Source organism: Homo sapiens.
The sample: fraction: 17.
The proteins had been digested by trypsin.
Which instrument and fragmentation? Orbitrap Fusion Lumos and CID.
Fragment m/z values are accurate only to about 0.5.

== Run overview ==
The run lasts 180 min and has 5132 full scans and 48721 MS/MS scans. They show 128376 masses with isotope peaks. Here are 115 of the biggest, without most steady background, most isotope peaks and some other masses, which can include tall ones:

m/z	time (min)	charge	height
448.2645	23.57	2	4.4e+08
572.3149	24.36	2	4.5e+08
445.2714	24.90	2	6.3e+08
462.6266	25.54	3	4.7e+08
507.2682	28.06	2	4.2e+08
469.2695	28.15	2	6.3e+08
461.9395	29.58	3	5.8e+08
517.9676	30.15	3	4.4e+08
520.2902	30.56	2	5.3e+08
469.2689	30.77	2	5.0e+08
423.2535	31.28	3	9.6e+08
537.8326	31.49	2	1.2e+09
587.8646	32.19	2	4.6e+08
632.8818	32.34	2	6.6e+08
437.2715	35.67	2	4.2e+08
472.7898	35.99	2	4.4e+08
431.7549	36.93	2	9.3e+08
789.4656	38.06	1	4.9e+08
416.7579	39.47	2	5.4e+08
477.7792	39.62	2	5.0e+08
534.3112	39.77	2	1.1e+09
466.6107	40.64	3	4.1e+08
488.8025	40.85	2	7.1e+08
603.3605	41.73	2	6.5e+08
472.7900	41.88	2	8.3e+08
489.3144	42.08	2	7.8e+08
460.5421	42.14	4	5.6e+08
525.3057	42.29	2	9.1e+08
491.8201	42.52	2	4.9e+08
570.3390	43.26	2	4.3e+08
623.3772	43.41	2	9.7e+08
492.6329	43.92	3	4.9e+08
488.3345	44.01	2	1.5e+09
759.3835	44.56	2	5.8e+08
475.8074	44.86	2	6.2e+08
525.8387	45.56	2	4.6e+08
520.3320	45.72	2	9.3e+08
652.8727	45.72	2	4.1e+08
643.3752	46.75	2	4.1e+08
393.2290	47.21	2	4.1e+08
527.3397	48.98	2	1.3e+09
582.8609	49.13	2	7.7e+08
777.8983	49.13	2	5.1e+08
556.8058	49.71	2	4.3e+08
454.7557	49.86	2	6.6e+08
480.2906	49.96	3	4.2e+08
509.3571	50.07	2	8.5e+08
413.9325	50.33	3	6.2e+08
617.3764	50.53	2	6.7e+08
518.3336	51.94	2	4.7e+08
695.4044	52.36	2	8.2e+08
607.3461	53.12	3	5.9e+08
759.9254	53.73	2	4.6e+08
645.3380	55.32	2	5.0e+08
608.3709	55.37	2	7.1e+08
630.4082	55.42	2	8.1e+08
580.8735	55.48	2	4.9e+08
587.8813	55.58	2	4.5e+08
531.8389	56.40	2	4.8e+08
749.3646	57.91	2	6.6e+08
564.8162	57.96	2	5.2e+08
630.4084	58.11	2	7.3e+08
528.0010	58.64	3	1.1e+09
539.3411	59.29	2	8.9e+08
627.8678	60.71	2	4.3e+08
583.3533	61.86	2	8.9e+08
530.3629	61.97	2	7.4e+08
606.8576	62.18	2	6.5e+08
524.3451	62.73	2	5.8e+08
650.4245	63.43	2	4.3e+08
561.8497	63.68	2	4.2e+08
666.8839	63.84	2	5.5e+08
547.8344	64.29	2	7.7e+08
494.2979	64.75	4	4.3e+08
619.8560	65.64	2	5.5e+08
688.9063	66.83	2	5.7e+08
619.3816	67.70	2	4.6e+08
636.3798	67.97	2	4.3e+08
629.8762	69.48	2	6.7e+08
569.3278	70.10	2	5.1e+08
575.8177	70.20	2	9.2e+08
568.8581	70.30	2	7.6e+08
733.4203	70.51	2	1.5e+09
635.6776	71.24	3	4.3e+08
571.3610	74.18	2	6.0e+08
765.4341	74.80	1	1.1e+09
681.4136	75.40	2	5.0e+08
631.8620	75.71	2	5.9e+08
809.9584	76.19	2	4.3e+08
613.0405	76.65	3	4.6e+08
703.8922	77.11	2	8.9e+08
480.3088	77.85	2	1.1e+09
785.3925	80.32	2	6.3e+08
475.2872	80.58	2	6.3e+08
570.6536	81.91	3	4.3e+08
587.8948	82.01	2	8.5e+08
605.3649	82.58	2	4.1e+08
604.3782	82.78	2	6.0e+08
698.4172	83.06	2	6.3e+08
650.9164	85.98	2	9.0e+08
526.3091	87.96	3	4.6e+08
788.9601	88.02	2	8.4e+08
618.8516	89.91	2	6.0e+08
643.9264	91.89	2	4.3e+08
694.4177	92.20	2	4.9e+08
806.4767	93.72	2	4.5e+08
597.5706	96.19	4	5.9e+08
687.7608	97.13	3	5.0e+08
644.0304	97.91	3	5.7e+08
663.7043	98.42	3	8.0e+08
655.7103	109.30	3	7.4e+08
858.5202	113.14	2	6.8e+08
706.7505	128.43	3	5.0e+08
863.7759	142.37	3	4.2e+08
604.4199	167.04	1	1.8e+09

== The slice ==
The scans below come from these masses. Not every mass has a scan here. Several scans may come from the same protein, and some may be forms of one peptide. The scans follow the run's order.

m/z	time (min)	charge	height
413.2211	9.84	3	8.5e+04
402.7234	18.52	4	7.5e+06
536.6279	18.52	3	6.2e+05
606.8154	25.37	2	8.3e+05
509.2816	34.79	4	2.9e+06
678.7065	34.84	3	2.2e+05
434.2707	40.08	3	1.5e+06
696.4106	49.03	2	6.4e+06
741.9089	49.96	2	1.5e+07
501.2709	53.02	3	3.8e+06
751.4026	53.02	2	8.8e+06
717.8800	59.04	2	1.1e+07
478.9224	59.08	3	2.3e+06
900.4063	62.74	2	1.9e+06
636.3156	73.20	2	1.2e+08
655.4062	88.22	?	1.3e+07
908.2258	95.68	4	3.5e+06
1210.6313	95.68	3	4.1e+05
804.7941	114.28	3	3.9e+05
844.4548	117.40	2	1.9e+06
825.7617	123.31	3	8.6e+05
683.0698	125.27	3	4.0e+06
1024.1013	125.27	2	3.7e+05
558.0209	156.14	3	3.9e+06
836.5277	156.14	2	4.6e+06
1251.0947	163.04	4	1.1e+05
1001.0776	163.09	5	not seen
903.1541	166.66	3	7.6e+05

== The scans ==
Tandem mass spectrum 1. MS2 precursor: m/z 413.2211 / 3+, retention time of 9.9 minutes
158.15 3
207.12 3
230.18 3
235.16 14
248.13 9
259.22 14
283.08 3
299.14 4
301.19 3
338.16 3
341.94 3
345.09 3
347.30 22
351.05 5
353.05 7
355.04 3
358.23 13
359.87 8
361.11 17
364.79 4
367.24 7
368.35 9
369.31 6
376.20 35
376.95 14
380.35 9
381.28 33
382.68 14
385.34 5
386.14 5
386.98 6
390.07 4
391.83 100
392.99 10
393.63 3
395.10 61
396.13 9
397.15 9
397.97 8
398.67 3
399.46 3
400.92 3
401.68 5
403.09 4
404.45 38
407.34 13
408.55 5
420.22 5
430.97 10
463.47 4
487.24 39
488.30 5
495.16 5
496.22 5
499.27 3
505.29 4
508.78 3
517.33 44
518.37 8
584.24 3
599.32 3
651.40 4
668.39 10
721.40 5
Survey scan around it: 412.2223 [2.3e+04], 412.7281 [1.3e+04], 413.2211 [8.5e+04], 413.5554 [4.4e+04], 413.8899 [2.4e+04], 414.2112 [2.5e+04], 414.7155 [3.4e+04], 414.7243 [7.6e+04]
Ions assigned: y4 420.22 | y5 +P 517.33 | y5++ 259.22 | y7++ +PH 376.20 | b1 +(+229.16)-Q 358.23 | b2 +E 487.24 | b3 +P 584.24 | b4 +H 721.40 | b4++ 361.11 | precursor-H2O+++ 407.34 | b2 isotope 488.30 | y5 isotope 518.37
Top hit: (+229.16)-QEPHPGTSR [fairly high, 85%]

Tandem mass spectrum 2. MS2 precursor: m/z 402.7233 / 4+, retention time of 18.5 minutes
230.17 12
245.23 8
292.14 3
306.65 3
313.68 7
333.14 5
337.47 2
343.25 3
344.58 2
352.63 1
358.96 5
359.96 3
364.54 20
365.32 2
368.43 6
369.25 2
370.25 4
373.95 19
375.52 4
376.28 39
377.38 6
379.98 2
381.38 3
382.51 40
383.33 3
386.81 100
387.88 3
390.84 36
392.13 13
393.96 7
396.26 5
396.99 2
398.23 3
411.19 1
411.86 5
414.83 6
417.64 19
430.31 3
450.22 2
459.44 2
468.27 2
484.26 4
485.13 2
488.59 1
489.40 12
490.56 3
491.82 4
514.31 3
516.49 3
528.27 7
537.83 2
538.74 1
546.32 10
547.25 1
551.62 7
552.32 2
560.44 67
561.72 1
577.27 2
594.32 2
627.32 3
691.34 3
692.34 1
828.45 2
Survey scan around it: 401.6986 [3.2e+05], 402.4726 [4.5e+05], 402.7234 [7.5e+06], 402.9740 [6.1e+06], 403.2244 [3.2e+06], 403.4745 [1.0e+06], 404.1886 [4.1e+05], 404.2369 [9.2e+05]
Ions assigned: y1 +K(+229.16) 376.28 | y2 +L 489.40 | y2++ 245.23 | y5++ +PGH 390.84 | y7++ +NH 516.49 | y9+++ +AM(+15.99) 417.64 | b2 +(+229.16)-EA 430.31 | b3 +M(+15.99) 577.27 | b4 +N 691.34 | b5++ +H 414.83 | b7++ +PG 491.82 | b8++ +H 560.44 | b8+++ 373.95 | y1 isotope 377.38 | y2 isotope 490.56 | b4 isotope 692.34
Top hit: (+229.16)-EAM(+15.99)NHPGHLK(+229.16) [high, 99%]

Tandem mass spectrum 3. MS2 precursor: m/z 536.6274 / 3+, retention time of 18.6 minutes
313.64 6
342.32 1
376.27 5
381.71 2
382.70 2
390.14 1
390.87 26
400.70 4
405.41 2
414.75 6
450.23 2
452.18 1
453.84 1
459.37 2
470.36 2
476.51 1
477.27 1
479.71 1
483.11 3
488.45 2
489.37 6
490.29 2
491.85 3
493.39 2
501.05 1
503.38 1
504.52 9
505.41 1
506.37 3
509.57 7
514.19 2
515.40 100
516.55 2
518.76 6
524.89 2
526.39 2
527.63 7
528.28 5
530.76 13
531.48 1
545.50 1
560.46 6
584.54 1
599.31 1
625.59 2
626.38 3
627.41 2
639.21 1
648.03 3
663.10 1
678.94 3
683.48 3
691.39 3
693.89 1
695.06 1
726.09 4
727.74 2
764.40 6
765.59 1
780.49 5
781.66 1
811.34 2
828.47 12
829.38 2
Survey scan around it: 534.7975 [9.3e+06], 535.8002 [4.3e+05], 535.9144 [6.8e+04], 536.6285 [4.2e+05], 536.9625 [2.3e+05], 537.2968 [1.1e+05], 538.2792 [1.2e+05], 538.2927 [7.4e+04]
Same neutral mass as scan 2, at another charge and at about the same time. The peaks in common include that scan's b4, b5++, b7++, b8++, y1, y2 and y5++.
Ions assigned: y1 +K(+229.16) 376.27 | y2 +L 489.37 | y3 +H 626.38 | y4 +G 683.48 | y5 +P 780.49 | y5++ 390.87 | y6++ +H 459.37 | y9++ +AM(+15.99)N 625.59 | b4 691.39 | b5 +H 828.47 | b5++ 414.75 | b7++ +PG 491.85 | b8++ +H 560.46 | precursor-H2O+++ 530.76 | y2 isotope 490.29 | y5 isotope 781.66 | b5 isotope 829.38
Top hit: (+229.16)-EAM(+15.99)NHPGHLK(+229.16) [high, 99%]

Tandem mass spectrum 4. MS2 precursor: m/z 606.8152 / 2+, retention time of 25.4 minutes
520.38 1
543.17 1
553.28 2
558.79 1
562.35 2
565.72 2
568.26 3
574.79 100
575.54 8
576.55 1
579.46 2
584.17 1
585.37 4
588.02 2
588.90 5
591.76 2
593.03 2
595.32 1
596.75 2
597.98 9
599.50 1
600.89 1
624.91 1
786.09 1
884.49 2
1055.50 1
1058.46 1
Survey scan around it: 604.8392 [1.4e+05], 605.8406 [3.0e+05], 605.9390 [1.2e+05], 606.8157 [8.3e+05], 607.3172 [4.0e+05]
Ions assigned: b3-H2O 575.54 | precursor-H2O++ 597.98 | b3-H2O isotope 576.55
Top hit: (+229.16)-TYVGSM(+15.99)PGR [fairly high, 90%]

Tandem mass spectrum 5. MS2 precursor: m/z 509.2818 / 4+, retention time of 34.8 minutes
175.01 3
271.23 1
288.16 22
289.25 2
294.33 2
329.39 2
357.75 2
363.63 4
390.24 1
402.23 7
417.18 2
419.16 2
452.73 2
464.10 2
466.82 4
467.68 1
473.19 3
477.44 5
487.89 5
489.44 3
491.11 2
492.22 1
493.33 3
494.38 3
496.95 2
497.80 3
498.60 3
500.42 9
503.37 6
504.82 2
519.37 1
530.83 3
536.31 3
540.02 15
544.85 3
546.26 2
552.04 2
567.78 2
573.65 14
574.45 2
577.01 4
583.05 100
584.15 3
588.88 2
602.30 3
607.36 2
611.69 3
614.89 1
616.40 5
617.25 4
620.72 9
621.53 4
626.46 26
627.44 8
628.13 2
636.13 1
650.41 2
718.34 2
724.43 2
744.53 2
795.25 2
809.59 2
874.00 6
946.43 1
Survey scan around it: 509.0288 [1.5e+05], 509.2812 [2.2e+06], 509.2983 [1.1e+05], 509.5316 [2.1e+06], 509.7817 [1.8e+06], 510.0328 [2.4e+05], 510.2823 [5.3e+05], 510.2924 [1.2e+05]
Ions assigned: y1 +R 175.01 | y2 +L 288.16 | y3 +E 417.18 | y6 +TAE 718.34 | y9++ +RPM 552.04 | y10++ +E 616.40 | b3++ +(+229.16)-K(+229.16)SE 402.23 | b4++ +E 466.82 | b5++ +R 544.85 | b10++ 809.59 | b10+++ 540.02 | b11++ +E 874.00 | b11+++ 583.05 | b12+++ +L 620.72
Top hit: (+229.16)-K(+229.16)SEERPMTAEELR [high, 99%]

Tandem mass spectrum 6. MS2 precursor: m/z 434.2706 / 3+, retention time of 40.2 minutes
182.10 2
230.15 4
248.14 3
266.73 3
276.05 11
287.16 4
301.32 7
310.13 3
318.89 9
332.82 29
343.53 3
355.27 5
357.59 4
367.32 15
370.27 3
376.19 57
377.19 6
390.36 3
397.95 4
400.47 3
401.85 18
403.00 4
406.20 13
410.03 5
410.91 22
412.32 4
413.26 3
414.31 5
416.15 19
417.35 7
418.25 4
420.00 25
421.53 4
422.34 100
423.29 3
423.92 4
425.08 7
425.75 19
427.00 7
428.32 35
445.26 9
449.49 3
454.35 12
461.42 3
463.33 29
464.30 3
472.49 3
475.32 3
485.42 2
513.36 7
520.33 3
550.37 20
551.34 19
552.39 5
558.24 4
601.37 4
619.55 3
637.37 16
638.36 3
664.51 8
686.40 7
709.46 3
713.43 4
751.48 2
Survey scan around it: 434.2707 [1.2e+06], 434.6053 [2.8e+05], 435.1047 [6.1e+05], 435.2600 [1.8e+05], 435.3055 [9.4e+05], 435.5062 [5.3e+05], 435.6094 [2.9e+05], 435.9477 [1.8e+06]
Ions assigned: y2 +SK(+229.16) 463.33 | y3 +S 550.37 | y4 +S 637.37 | b4 664.51 | b4++ 332.82 | b5 +S 751.48 | b6++ +S 420.00 | y2-H2O 445.26 | b6-H2O++ 410.91 | b7-H2O++ 454.35 | b3++ or y3++ 276.05 | b1 or b5-H2O++ 367.32 | precursor-H2O+++ 428.32 | y2 isotope 464.30 | y4 isotope 638.36
Top hit: (+229.16)-HLALSSSK(+229.16) [high, 99%]

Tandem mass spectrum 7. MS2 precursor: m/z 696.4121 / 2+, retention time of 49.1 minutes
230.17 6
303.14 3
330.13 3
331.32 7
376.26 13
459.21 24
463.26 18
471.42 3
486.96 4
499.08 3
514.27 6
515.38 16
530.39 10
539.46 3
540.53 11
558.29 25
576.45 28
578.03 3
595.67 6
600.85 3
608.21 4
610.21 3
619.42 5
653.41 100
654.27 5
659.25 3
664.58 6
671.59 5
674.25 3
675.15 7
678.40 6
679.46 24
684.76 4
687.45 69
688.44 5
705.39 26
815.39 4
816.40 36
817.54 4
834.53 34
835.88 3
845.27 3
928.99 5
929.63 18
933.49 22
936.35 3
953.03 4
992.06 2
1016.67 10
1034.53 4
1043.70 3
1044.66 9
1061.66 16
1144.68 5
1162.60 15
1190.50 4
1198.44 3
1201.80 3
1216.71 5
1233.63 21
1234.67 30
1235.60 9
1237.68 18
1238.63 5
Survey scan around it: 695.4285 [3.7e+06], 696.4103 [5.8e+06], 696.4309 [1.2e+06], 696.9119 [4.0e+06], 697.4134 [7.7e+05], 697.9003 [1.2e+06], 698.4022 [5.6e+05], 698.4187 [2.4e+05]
Ions assigned: y1 +K(+229.16) 376.26 | y2 +S 463.26 | y3 +L 576.45 | y4 +E 705.39 | y5 +E 834.53 | y6 +V 933.49 | y7 +Q 1061.66 | b1 +(+229.16)-T 331.32 | b2 +Q 459.21 | b3 +V 558.29 | b5 +EE 816.40 | b6 +L 929.63 | b7 +S 1016.67 | y7-NH3 1044.66 | a1 303.14 | a3 530.39 | b5 isotope 817.54
Top hit: (+229.16)-TQVEELSK(+229.16) [high, 99%]

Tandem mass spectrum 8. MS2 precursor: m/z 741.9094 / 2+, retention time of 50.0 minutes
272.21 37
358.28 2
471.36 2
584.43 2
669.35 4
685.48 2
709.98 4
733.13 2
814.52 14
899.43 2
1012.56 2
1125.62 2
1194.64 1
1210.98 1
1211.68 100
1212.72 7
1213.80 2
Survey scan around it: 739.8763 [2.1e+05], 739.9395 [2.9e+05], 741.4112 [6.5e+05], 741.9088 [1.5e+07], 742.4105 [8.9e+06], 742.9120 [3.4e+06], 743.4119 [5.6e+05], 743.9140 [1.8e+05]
Ions assigned: y2 +PR 272.21 | y6 669.35 | y8 +TE 899.43 | y9 +L 1012.56 | y10 +I 1125.62 | b1 +(+229.16)-Q 358.28 | b2 +I 471.36 | b3 +L 584.43 | b4 +T 685.48 | b5 +E 814.52 | b9 1211.68 | b9-NH3 1194.64 | b9 isotope 1212.72
Top hit: (+229.16)-QILTEPNADPR [high, 99%]

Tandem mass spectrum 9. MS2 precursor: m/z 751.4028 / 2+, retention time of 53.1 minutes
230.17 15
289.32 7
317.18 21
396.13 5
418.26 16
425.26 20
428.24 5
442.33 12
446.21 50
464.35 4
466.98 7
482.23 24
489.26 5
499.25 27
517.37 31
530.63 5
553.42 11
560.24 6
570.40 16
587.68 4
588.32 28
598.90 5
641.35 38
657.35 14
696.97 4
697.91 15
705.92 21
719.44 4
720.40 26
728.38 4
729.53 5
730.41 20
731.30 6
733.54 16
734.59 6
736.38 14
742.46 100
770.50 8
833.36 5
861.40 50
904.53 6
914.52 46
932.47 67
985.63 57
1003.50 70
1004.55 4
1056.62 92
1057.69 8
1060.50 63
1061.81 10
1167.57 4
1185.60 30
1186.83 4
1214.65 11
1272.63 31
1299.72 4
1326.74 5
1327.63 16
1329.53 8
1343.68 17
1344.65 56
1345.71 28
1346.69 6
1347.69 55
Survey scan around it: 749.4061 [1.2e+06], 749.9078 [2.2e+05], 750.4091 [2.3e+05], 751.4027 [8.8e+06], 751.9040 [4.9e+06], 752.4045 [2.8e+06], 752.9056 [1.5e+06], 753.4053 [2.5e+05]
Ions assigned: y4 442.33 | y7 +AAG 641.35 | y9 +C(+57.02)L 914.52 | y10 +A 985.63 | y11 +A 1056.62 | y12 +E 1185.60 | b1 +(+229.16)-S 317.18 | b2 +E 446.21 | b3 +A 517.37 | b4 +A 588.32 | b6 +C(+57.02)L 861.40 | b7 +A 932.47 | b8 +A 1003.50 | b9 +G 1060.50 | b11 +PG 1214.65 | b12 +I 1327.63 | y4-NH3 425.26 | y5-NH3 482.23 | y12-H2O 1167.57 | b2-H2O 428.24 | b5-H2O 730.41 | a1 289.32 | a2 418.26 | a3 489.26 | a4 560.24 | a5 720.40 | a6 833.36 | a7 904.53 | a12 1299.72 | y5 or b3-H2O 499.25 | y6 or b4-H2O 570.40 | precursor-H2O++ 742.46 | b8 isotope 1004.55 | y11 isotope 1057.69
Top hit: (+229.16)-SEAAC(+57.02)LAAGPGIR [high, 99%]

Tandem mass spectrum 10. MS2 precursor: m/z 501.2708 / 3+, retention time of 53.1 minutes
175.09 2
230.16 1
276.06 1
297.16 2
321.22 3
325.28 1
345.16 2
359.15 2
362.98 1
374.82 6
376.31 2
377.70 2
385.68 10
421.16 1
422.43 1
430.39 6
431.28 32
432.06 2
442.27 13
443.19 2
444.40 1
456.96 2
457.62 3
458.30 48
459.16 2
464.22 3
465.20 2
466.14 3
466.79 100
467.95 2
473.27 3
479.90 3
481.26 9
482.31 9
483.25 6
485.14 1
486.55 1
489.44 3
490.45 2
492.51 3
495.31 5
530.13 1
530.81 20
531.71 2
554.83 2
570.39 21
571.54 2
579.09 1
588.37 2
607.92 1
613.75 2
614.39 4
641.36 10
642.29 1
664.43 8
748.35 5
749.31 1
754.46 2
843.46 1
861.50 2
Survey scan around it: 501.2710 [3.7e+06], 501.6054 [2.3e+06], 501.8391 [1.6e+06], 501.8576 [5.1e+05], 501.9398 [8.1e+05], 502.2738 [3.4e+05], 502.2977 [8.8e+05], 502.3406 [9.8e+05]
The same neutral mass as scan 9, at another charge and at about the same time. Recurring here: that scan's b4, b6, y4 and y7.
Ions assigned: y1 +R 175.09 | y4 +PGI 442.27 | y7 +AAG 641.36 | y7++ 321.22 | b4 588.37 | b5 +C(+57.02) 748.35 | b6 +L 861.50 | b6++ 431.28 | b7++ +A 466.79 | b9++ +AG 530.81 | b12++ +PGI 664.43 | y5-H2O 481.26 | y5-NH3 482.31 | y6 or b4-H2O 570.39 | y4 isotope 443.19 | y7 isotope 642.29 | b5 isotope 749.31
Top hit: (+229.16)-SEAAC(+57.02)LAAGPGIR [high, 99%]

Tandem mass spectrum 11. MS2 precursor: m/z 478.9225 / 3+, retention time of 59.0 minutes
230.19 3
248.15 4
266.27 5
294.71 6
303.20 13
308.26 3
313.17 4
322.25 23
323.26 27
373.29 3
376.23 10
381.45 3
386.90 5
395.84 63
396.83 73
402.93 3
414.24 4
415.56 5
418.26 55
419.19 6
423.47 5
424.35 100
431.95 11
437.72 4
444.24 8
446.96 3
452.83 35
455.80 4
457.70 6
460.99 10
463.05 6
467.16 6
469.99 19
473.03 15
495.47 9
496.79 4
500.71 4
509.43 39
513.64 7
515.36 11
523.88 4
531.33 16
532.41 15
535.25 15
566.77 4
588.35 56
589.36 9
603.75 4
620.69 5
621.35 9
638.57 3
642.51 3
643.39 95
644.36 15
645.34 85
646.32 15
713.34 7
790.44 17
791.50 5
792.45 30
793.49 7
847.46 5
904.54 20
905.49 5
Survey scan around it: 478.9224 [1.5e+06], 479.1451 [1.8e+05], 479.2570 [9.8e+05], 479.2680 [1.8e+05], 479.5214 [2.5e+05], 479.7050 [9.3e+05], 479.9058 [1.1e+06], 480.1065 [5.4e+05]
Ions assigned: y2 +QR 303.20 | y3 +D 418.26 | y4 +I 531.33 | y5 +G 588.35 | y5++ 294.71 | y6 +G 645.34 | y6++ 323.26 | y7 +F 792.45 | y7++ 396.83 | y8++ +Q 460.99 | b3 +(+229.16)-VDA 515.36 | b4 +Q 643.39 | b4++ 322.25 | b5 +F 790.44 | b5++ 395.84 | b6 +G 847.46 | b6++ 424.35 | b7 +G 904.54 | b7++ 452.83 | b8++ +I 509.43 | precursor-H2O+++ 473.03 | y3 isotope 419.19 | y5 isotope 589.36 | b4 isotope 644.36 | y6 isotope 646.32 | b5 isotope 791.50 | y7 isotope 793.49 | b7 isotope 905.49
Top hit: (+229.16)-VDAQFGGIDQR [high, 99%]

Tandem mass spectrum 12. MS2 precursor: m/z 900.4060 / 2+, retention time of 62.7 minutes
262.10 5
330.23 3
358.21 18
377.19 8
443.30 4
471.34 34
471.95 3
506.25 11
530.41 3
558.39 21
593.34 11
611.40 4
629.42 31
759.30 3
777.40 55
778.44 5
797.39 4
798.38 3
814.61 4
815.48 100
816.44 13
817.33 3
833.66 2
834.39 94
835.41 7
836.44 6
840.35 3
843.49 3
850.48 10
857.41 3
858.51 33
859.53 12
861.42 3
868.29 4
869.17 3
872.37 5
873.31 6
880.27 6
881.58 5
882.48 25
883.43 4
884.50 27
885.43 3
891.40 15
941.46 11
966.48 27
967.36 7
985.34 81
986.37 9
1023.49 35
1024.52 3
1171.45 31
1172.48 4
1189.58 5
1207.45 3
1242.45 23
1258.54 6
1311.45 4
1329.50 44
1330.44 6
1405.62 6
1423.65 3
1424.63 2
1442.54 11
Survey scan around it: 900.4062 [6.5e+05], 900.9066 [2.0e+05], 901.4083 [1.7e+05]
Ions assigned: y2 +SR 262.10 | y3 +D 377.19 | y4 +E 506.25 | y5 +S 593.34 | y7 +PS 777.40 | y8 +G 834.39 | y9 +C(+47.98) 985.34 | y10 +W 1171.45 | y11 +A 1242.45 | y12 +S 1329.50 | y13 +L 1442.54 | b1 +(+229.16)-Q 358.21 | b2 +L 471.34 | b3 +S 558.39 | b4 +A 629.42 | b5 +W 815.48 | b6 +C(+47.98) 966.48 | b7 +G 1023.49 | b9 +PS 1207.45 | b11 +SE 1423.65 | y7-H2O 759.30 | y12-H2O 1311.45 | b4-H2O 611.40 | b5-H2O 797.39 | b9-H2O 1189.58 | b11-H2O 1405.62 | a1 330.23 | a2 443.30 | a3 530.41 | precursor-H2O++ 891.40 | y7 isotope 778.44 | b5 isotope 816.44 | y8 isotope 835.41 | y9 isotope 986.37 | b7 isotope 1024.52 | y10 isotope 1172.48 | y12 isotope 1330.44
Top hit: (+229.16)-QLSAWC(+47.98)GPSSEDSR [fairly high, 90%]

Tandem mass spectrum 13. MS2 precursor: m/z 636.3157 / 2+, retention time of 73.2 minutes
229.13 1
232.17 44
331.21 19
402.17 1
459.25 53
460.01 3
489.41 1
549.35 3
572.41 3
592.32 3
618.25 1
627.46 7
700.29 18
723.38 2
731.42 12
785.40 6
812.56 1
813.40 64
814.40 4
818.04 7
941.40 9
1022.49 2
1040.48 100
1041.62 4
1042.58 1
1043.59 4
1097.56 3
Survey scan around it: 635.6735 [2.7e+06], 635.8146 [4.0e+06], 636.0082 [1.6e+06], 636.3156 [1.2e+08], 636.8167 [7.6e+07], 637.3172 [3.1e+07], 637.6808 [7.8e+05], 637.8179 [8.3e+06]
Ions assigned: nothing assigned
Top hit: none found

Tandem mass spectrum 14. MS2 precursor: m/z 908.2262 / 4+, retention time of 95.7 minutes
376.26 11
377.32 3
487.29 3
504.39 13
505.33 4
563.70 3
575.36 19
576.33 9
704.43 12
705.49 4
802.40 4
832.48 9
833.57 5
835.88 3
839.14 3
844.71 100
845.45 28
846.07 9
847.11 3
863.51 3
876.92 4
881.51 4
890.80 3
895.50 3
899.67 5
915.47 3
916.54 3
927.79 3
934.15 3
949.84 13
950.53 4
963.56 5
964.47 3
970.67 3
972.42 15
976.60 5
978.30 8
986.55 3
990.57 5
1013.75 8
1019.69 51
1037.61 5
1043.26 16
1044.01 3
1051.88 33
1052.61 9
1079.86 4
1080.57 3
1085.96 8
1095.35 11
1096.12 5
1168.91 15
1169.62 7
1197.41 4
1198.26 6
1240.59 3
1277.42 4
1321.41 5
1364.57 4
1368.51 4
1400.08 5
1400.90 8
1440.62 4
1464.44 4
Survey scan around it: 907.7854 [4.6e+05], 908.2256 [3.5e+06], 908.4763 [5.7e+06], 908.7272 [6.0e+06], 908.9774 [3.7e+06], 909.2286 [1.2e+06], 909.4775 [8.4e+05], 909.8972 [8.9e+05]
Ions assigned: y1 +K(+229.16) 376.26 | y2 +Q 504.39 | y3 +A 575.36 | y4 +E 704.43 | y5 +Q 832.48 | y7 +SA 990.57 | b6 802.40 | b7 +L 915.47 | b8 +A 986.55 | b12++ 844.71 | b14++ +PL 949.84 | b15++ +G 978.30 | b16++ +F 1051.88 | b17++ +S 1095.35 | b18++ +F 1168.91 | y2-NH3 487.29 | y16++ or y7-H2O 972.42 | y1 isotope 377.32 | y2 isotope 505.33 | y3 isotope 576.33 | y4 isotope 705.49 | y5 isotope 833.57
Top hit: (+229.16)-SQSNGVLATENK(+229.16)PLGFSFGC(+57.02)SSAQEAQK(+229.16) [high, 99%]

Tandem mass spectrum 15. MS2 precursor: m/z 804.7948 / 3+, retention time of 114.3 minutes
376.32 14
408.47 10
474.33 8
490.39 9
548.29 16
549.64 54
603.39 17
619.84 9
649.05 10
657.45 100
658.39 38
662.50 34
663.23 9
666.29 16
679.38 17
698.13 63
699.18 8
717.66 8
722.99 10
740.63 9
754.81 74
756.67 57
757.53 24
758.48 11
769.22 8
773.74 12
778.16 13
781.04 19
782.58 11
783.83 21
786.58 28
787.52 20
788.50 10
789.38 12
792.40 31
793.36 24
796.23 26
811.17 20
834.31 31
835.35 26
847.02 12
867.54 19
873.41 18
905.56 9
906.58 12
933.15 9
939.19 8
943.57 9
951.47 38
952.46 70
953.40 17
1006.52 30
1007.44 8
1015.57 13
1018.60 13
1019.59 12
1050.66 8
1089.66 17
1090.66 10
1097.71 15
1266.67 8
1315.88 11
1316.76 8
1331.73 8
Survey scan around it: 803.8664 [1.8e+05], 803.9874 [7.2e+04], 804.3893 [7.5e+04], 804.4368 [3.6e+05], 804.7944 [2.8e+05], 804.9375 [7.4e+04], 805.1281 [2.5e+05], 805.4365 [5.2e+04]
Ions assigned: y5 548.29 | y6 +M 679.38 | y7 +L 792.40 | y8 +L 905.56 | y9 +L 1018.60 | y10 +A 1089.66 | y12 +PE 1315.88 | b3++ +(+229.16)-EK(+229.16)V 408.47 | b6 +PAN 1097.71 | b6++ 549.64 | b8++ +PE 662.50 | b9++ +A 698.13 | b10++ +L 754.81 | b11++ +L 811.17 | b12++ +L 867.54 | b13++ +M 933.15 | y10 isotope 1090.66 | y12 isotope 1316.76
Top hit: (+229.16)-EK(+229.16)VPANPEALLLMASSQR [fairly high, 90%]

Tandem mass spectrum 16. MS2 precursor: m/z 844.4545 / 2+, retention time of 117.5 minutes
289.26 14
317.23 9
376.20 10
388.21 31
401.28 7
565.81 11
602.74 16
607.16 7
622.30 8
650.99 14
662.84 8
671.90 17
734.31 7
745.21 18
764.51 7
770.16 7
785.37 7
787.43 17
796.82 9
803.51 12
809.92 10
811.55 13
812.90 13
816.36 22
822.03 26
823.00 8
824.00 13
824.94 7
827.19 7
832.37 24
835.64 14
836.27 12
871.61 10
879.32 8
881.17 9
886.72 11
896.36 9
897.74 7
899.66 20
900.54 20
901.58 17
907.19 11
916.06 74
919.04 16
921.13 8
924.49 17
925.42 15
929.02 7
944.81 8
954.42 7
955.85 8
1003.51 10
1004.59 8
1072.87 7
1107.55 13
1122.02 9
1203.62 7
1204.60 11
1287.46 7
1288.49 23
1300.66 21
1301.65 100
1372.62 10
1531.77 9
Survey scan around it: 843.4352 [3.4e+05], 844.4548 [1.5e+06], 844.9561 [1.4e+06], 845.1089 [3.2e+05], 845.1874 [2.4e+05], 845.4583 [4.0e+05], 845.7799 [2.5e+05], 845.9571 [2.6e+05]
Ions assigned: y3 +LLR 401.28 | y6 +FTD 764.51 | y10 1203.62 | y11 +P 1300.66 | y11++ 650.99 | b1 +(+229.16)-S 317.23 | b2 +A 388.21 | b7 924.49 | b10 +FTD 1287.46 | a1 289.26 | precursor-H2O++ 835.64 | precursor-NH3++ 836.27
Top hit: (+229.16)-SAPPPMNFTDLLR [fairly high, 90%]

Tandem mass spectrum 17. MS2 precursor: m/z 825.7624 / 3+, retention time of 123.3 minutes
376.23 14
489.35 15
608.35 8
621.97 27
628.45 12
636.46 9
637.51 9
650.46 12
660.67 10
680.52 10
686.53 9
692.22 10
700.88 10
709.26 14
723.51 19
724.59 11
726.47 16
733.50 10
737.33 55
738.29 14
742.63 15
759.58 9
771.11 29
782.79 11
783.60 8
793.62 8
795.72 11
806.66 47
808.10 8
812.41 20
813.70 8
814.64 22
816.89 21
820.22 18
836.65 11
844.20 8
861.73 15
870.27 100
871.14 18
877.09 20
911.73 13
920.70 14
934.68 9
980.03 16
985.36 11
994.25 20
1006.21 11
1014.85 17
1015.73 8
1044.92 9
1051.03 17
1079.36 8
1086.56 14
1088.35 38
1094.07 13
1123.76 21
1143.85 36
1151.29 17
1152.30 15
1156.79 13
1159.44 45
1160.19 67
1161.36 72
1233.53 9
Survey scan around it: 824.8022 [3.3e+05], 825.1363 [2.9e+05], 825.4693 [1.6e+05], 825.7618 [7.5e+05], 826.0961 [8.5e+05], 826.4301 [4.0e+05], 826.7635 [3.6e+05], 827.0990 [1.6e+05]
Ions assigned: nothing assigned
Top hit: no peptide assigned

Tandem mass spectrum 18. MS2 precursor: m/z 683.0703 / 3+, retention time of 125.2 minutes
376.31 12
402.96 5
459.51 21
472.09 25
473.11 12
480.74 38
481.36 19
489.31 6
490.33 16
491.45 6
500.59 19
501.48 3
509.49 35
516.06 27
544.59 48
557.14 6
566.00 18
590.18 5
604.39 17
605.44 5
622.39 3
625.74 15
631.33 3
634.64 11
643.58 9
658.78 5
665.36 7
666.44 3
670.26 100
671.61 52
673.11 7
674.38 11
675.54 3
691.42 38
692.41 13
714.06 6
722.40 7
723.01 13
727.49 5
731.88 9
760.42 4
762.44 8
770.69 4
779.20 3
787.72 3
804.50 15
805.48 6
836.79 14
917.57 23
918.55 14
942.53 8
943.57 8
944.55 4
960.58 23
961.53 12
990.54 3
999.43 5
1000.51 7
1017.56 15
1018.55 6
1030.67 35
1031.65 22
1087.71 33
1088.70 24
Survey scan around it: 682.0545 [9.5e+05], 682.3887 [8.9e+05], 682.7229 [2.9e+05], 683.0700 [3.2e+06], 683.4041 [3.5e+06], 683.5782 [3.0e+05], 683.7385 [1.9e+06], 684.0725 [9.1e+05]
Ions assigned: y1 +K(+229.16) 376.31 | y5 762.44 | y7 +PT 960.58 | y7++ 480.74 | y8 +G 1017.56 | y8++ 509.49 | y9++ +L 566.00 | y10++ +L 622.39 | b5 804.50 | b6 +L 917.57 | b6++ 459.51 | b7 +L 1030.67 | b7++ 516.06 | b8 +G 1087.71 | b8++ 544.59 | b10++ +PT 643.58 | b14++ 836.79 | y7-H2O 942.53 | y8-NH3 1000.51 | b10-H2O++ 634.64 | y2 or b2 490.33 | y3 or b3 604.39 | b4-NH3 or y4-NH3 674.38 | y4 or b4 691.42 | b5 isotope 805.48 | b6 isotope 918.55 | y7 isotope 961.53 | y8 isotope 1018.55 | b7 isotope 1031.65 | b8 isotope 1088.70
Top hit: (+229.16)-LFNSLLLGPTASNNK(+229.16) [high, 99%]

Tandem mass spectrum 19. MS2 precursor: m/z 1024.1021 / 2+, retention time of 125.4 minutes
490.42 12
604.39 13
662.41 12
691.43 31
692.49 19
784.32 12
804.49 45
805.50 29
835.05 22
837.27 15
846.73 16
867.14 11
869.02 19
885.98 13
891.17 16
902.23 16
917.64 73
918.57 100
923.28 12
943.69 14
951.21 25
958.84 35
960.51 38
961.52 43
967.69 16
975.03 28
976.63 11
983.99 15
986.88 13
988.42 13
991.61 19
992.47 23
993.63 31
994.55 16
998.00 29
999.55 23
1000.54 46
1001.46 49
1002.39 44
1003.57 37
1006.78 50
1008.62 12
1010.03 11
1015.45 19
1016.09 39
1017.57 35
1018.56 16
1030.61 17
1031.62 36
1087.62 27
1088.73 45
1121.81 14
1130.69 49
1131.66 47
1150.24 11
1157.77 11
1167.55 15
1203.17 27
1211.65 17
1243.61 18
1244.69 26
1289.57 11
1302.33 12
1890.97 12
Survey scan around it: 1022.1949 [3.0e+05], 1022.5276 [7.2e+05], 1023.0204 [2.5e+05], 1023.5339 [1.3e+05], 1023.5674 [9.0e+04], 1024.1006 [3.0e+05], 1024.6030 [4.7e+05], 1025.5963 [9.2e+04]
The same neutral mass as scan 18, in a different charge state and at about the same time. Shared peaks include that scan's b5, b6, b7, b8, y7 and y8.
Ions assigned: y7 960.51 | y8 +G 1017.57 | y9 +L 1130.69 | y10 +L 1243.61 | b5 804.49 | b6 +L 917.64 | b7 +L 1030.61 | b8 +G 1087.62 | y8-H2O 999.55 | y8-NH3 1000.54 | y2 or b2 490.42 | y3 or b3 604.39 | y4 or b4 691.43 | precursor-H2O++ 1015.45 | b5 isotope 805.50 | y8 isotope 1018.56
Top hit: (+229.16)-LFNSLLLGPTASNNK(+229.16) [high, 99%]

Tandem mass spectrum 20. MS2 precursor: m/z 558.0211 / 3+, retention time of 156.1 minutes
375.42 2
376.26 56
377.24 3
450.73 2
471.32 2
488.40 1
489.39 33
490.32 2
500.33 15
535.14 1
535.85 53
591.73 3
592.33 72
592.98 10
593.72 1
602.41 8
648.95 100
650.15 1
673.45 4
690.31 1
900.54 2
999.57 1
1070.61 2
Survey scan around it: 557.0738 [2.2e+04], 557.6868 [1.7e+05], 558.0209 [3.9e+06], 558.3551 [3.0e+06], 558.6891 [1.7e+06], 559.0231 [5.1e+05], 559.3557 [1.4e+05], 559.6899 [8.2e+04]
Ions assigned: y1 +K(+229.16) 376.26 | y2 +L 489.39 | y3 +L 602.41 | y4 +A 673.45 | b6 900.54 | b7 +V 999.57 | b7++ 500.33 | b8 +A 1070.61 | b8++ 535.85 | b9++ +L 592.33 | b10++ +L 648.95 | y2-H2O 471.32 | y1 isotope 377.24 | y2 isotope 490.32
Top hit: (+229.16)-DIMTPLVALLK(+229.16) [high, 99%]

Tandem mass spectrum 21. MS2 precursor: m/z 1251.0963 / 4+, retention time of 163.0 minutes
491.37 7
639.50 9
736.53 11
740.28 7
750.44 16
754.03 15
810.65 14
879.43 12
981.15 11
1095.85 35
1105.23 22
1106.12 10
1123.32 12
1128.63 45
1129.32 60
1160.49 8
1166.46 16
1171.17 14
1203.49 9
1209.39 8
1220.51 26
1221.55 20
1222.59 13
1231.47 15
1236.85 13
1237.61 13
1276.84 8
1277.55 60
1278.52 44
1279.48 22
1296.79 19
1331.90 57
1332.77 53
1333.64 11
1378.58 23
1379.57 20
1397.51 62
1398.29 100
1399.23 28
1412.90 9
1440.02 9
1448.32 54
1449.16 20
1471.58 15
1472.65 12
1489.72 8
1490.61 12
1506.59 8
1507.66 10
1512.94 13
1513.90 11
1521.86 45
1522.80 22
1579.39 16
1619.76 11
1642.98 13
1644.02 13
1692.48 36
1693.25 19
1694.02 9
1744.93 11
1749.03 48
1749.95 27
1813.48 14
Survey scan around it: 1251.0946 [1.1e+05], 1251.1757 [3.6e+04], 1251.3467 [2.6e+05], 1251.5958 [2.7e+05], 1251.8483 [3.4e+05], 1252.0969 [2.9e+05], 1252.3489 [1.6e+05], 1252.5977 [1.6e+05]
Ions assigned: y2 +DK(+229.16) 491.37 | y5 +GSD 750.44 | y6 +E 879.43 | y8 +DE 1123.32 | y9 +P 1220.51 | y10 +G 1277.55 | y10++ 639.50 | y11 +T 1378.58 | y12 +Q 1506.59 | y12++ 754.03 | y13 +I 1619.76 | y13++ 810.65 | y16++ +NQV 981.15 | y18++ +TF 1105.23 | b10 1471.58 | b10++ 736.53 | b21++ 1331.90 | b22++ +M 1397.51 | y9-NH3 1203.49 | y12-NH3 1489.72 | y9 isotope 1221.55 | y10 isotope 1278.52 | y11 isotope 1379.57 | b10 isotope 1472.65
Top hit: (+229.16)-MIC(+57.02)EYSEEVTPIAVEMTQHLAMTFNQVIQTGPDEEGSDDK(+229.16) [fairly high, 90%]

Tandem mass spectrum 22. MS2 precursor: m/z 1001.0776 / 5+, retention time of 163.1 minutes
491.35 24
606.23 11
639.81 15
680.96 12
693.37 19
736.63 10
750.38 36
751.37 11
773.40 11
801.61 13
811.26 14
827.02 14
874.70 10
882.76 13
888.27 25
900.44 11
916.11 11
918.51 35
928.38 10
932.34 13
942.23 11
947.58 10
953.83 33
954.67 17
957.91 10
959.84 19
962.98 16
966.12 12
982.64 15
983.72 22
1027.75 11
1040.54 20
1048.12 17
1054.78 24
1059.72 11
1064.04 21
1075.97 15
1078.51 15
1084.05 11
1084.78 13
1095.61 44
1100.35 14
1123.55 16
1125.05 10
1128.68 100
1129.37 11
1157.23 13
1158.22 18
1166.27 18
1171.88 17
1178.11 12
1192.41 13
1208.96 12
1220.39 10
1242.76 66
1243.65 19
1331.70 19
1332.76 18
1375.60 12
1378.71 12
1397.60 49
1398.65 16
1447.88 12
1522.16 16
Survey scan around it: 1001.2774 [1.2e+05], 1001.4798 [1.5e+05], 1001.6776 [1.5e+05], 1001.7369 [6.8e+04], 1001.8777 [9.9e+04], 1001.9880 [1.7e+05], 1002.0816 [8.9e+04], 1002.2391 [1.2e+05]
The same neutral mass as scan 21, at another charge and at about the same time. Shared peaks include that scan's b22++, y2, y5, y8, y9 and y11.
Ions assigned: y2 +DK(+229.16) 491.35 | y4 +SD 693.37 | y5 +G 750.38 | y8 +DEE 1123.55 | y9 +P 1220.39 | y11 +TG 1378.71 | y17++ 1054.78 | y27+++ 1084.05 | b22++ 1397.60 | b23++ +T 1447.88 | y3 or a3 606.23 | y5 isotope 751.37
Top hit: (+229.16)-MIC(+57.02)EYSEEVTPIAVEMTQHLAMTFNQVIQTGPDEEGSDDK(+229.16) [fairly high, 90%]

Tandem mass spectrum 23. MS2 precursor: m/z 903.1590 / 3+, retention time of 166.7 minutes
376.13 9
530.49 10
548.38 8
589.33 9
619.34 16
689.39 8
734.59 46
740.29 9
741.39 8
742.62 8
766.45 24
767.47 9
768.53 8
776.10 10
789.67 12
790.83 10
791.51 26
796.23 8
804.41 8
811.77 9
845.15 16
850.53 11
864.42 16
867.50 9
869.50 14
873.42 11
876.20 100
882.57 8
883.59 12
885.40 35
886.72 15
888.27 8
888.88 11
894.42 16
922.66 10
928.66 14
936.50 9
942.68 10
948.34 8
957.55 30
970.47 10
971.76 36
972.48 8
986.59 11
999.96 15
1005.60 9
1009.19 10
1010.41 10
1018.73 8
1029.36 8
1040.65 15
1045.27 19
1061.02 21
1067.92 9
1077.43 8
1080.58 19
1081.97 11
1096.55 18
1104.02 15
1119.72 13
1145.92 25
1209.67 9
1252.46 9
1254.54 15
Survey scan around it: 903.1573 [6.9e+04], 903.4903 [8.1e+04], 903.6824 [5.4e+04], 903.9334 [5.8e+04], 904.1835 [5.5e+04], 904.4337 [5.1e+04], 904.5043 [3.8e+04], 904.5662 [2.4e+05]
Ions assigned: y1 +K(+229.16) 376.13 | y3 +DG 548.38 | y4 +A 619.34 | y5 +F 766.45 | b13++ 734.59 | b15++ +LF 864.42 | b17++ +DV 971.76 | b18++ +F 1045.27 | b19++ +A 1080.58 | y5 isotope 767.47
Top hit: (+229.16)-DPSLVVAGEALDALFDVFADGK(+229.16) [low, 60%]

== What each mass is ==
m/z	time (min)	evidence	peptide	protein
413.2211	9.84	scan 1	(+229.16)-QEPHPGTSR	POP1
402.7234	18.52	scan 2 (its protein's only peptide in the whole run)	(+229.16)-EAM(+15.99)NHPGHLK(+229.16)	DHFR (rests on one peptide)
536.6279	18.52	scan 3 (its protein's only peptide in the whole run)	(+229.16)-EAM(+15.99)NHPGHLK(+229.16)	DHFR (rests on one peptide)
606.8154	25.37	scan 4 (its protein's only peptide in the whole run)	(+229.16)-TYVGSM(+15.99)PGR	LONP2 (rests on one peptide)
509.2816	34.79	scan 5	(+229.16)-K(+229.16)SEERPMTAEELR	SPTY2D1
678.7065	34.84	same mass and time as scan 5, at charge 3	(+229.16)-K(+229.16)SEERPMTAEELR	SPTY2D1
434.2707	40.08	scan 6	(+229.16)-HLALSSSK(+229.16)	SPTY2D1
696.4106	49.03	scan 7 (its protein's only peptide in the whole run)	(+229.16)-TQVEELSK(+229.16)	AGGF1 (rests on one peptide)
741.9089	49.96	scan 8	(+229.16)-QILTEPNADPR	IPO7
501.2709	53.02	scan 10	(+229.16)-SEAAC(+57.02)LAAGPGIR	ATRN
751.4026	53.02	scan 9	(+229.16)-SEAAC(+57.02)LAAGPGIR	ATRN
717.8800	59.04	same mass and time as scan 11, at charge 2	(+229.16)-VDAQFGGIDQR	YARS1
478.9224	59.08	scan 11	(+229.16)-VDAQFGGIDQR	YARS1
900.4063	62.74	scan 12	(+229.16)-QLSAWC(+47.98)GPSSEDSR	POP1
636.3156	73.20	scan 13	not assigned	-
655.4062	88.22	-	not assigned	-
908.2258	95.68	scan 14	(+229.16)-SQSNGVLATENK(+229.16)PLGFSFGC(+57.02)SSAQEAQK(+229.16)	KDM3B
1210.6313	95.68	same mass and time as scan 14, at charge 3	(+229.16)-SQSNGVLATENK(+229.16)PLGFSFGC(+57.02)SSAQEAQK(+229.16)	KDM3B
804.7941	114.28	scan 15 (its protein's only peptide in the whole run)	(+229.16)-EK(+229.16)VPANPEALLLMASSQR	ARHGAP22 (rests on one peptide)
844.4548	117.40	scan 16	(+229.16)-SAPPPMNFTDLLR	SPTY2D1
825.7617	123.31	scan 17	not assigned	-
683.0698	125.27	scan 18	(+229.16)-LFNSLLLGPTASNNK(+229.16)	KDM3B
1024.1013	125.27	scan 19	(+229.16)-LFNSLLLGPTASNNK(+229.16)	KDM3B
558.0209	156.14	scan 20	(+229.16)-DIMTPLVALLK(+229.16)	HEATR3
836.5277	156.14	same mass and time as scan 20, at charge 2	(+229.16)-DIMTPLVALLK(+229.16)	HEATR3
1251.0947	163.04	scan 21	(+229.16)-MIC(+57.02)EYSEEVTPIAVEMTQHLAMTFNQVIQTGPDEEGSDDK(+229.16)	IPO7
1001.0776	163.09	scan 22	(+229.16)-MIC(+57.02)EYSEEVTPIAVEMTQHLAMTFNQVIQTGPDEEGSDDK(+229.16)	IPO7
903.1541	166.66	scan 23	(+229.16)-DPSLVVAGEALDALFDVFADGK(+229.16) (uncertain)	HEATR3, if the peptide is right

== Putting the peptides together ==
- Scans 1 and 12: 2 peptides of Ribonucleases P/MRP protein subunit POP1 (POP1, Q99575). These scans cover residues 47-55 and 814-827 of its 1024 residues.
- Scans 5, 6 and 16: 3 peptides of Protein SPT2 homolog (SPTY2D1, Q68D10). These scans cover residues 162-174, 191-203 and 274-281 of its 685 residues.
- Scans 8, 21 and 22: 2 peptides of Importin-7 (IPO7, O95373). These scans cover residues 417-427 and 565-604 of its 1038 residues.
- Scans 14, 18 and 19: 2 peptides of Lysine-specific demethylase 3B (KDM3B, Q7LBC6). These scans cover residues 490-517 and 1273-1287 of its 1761 residues.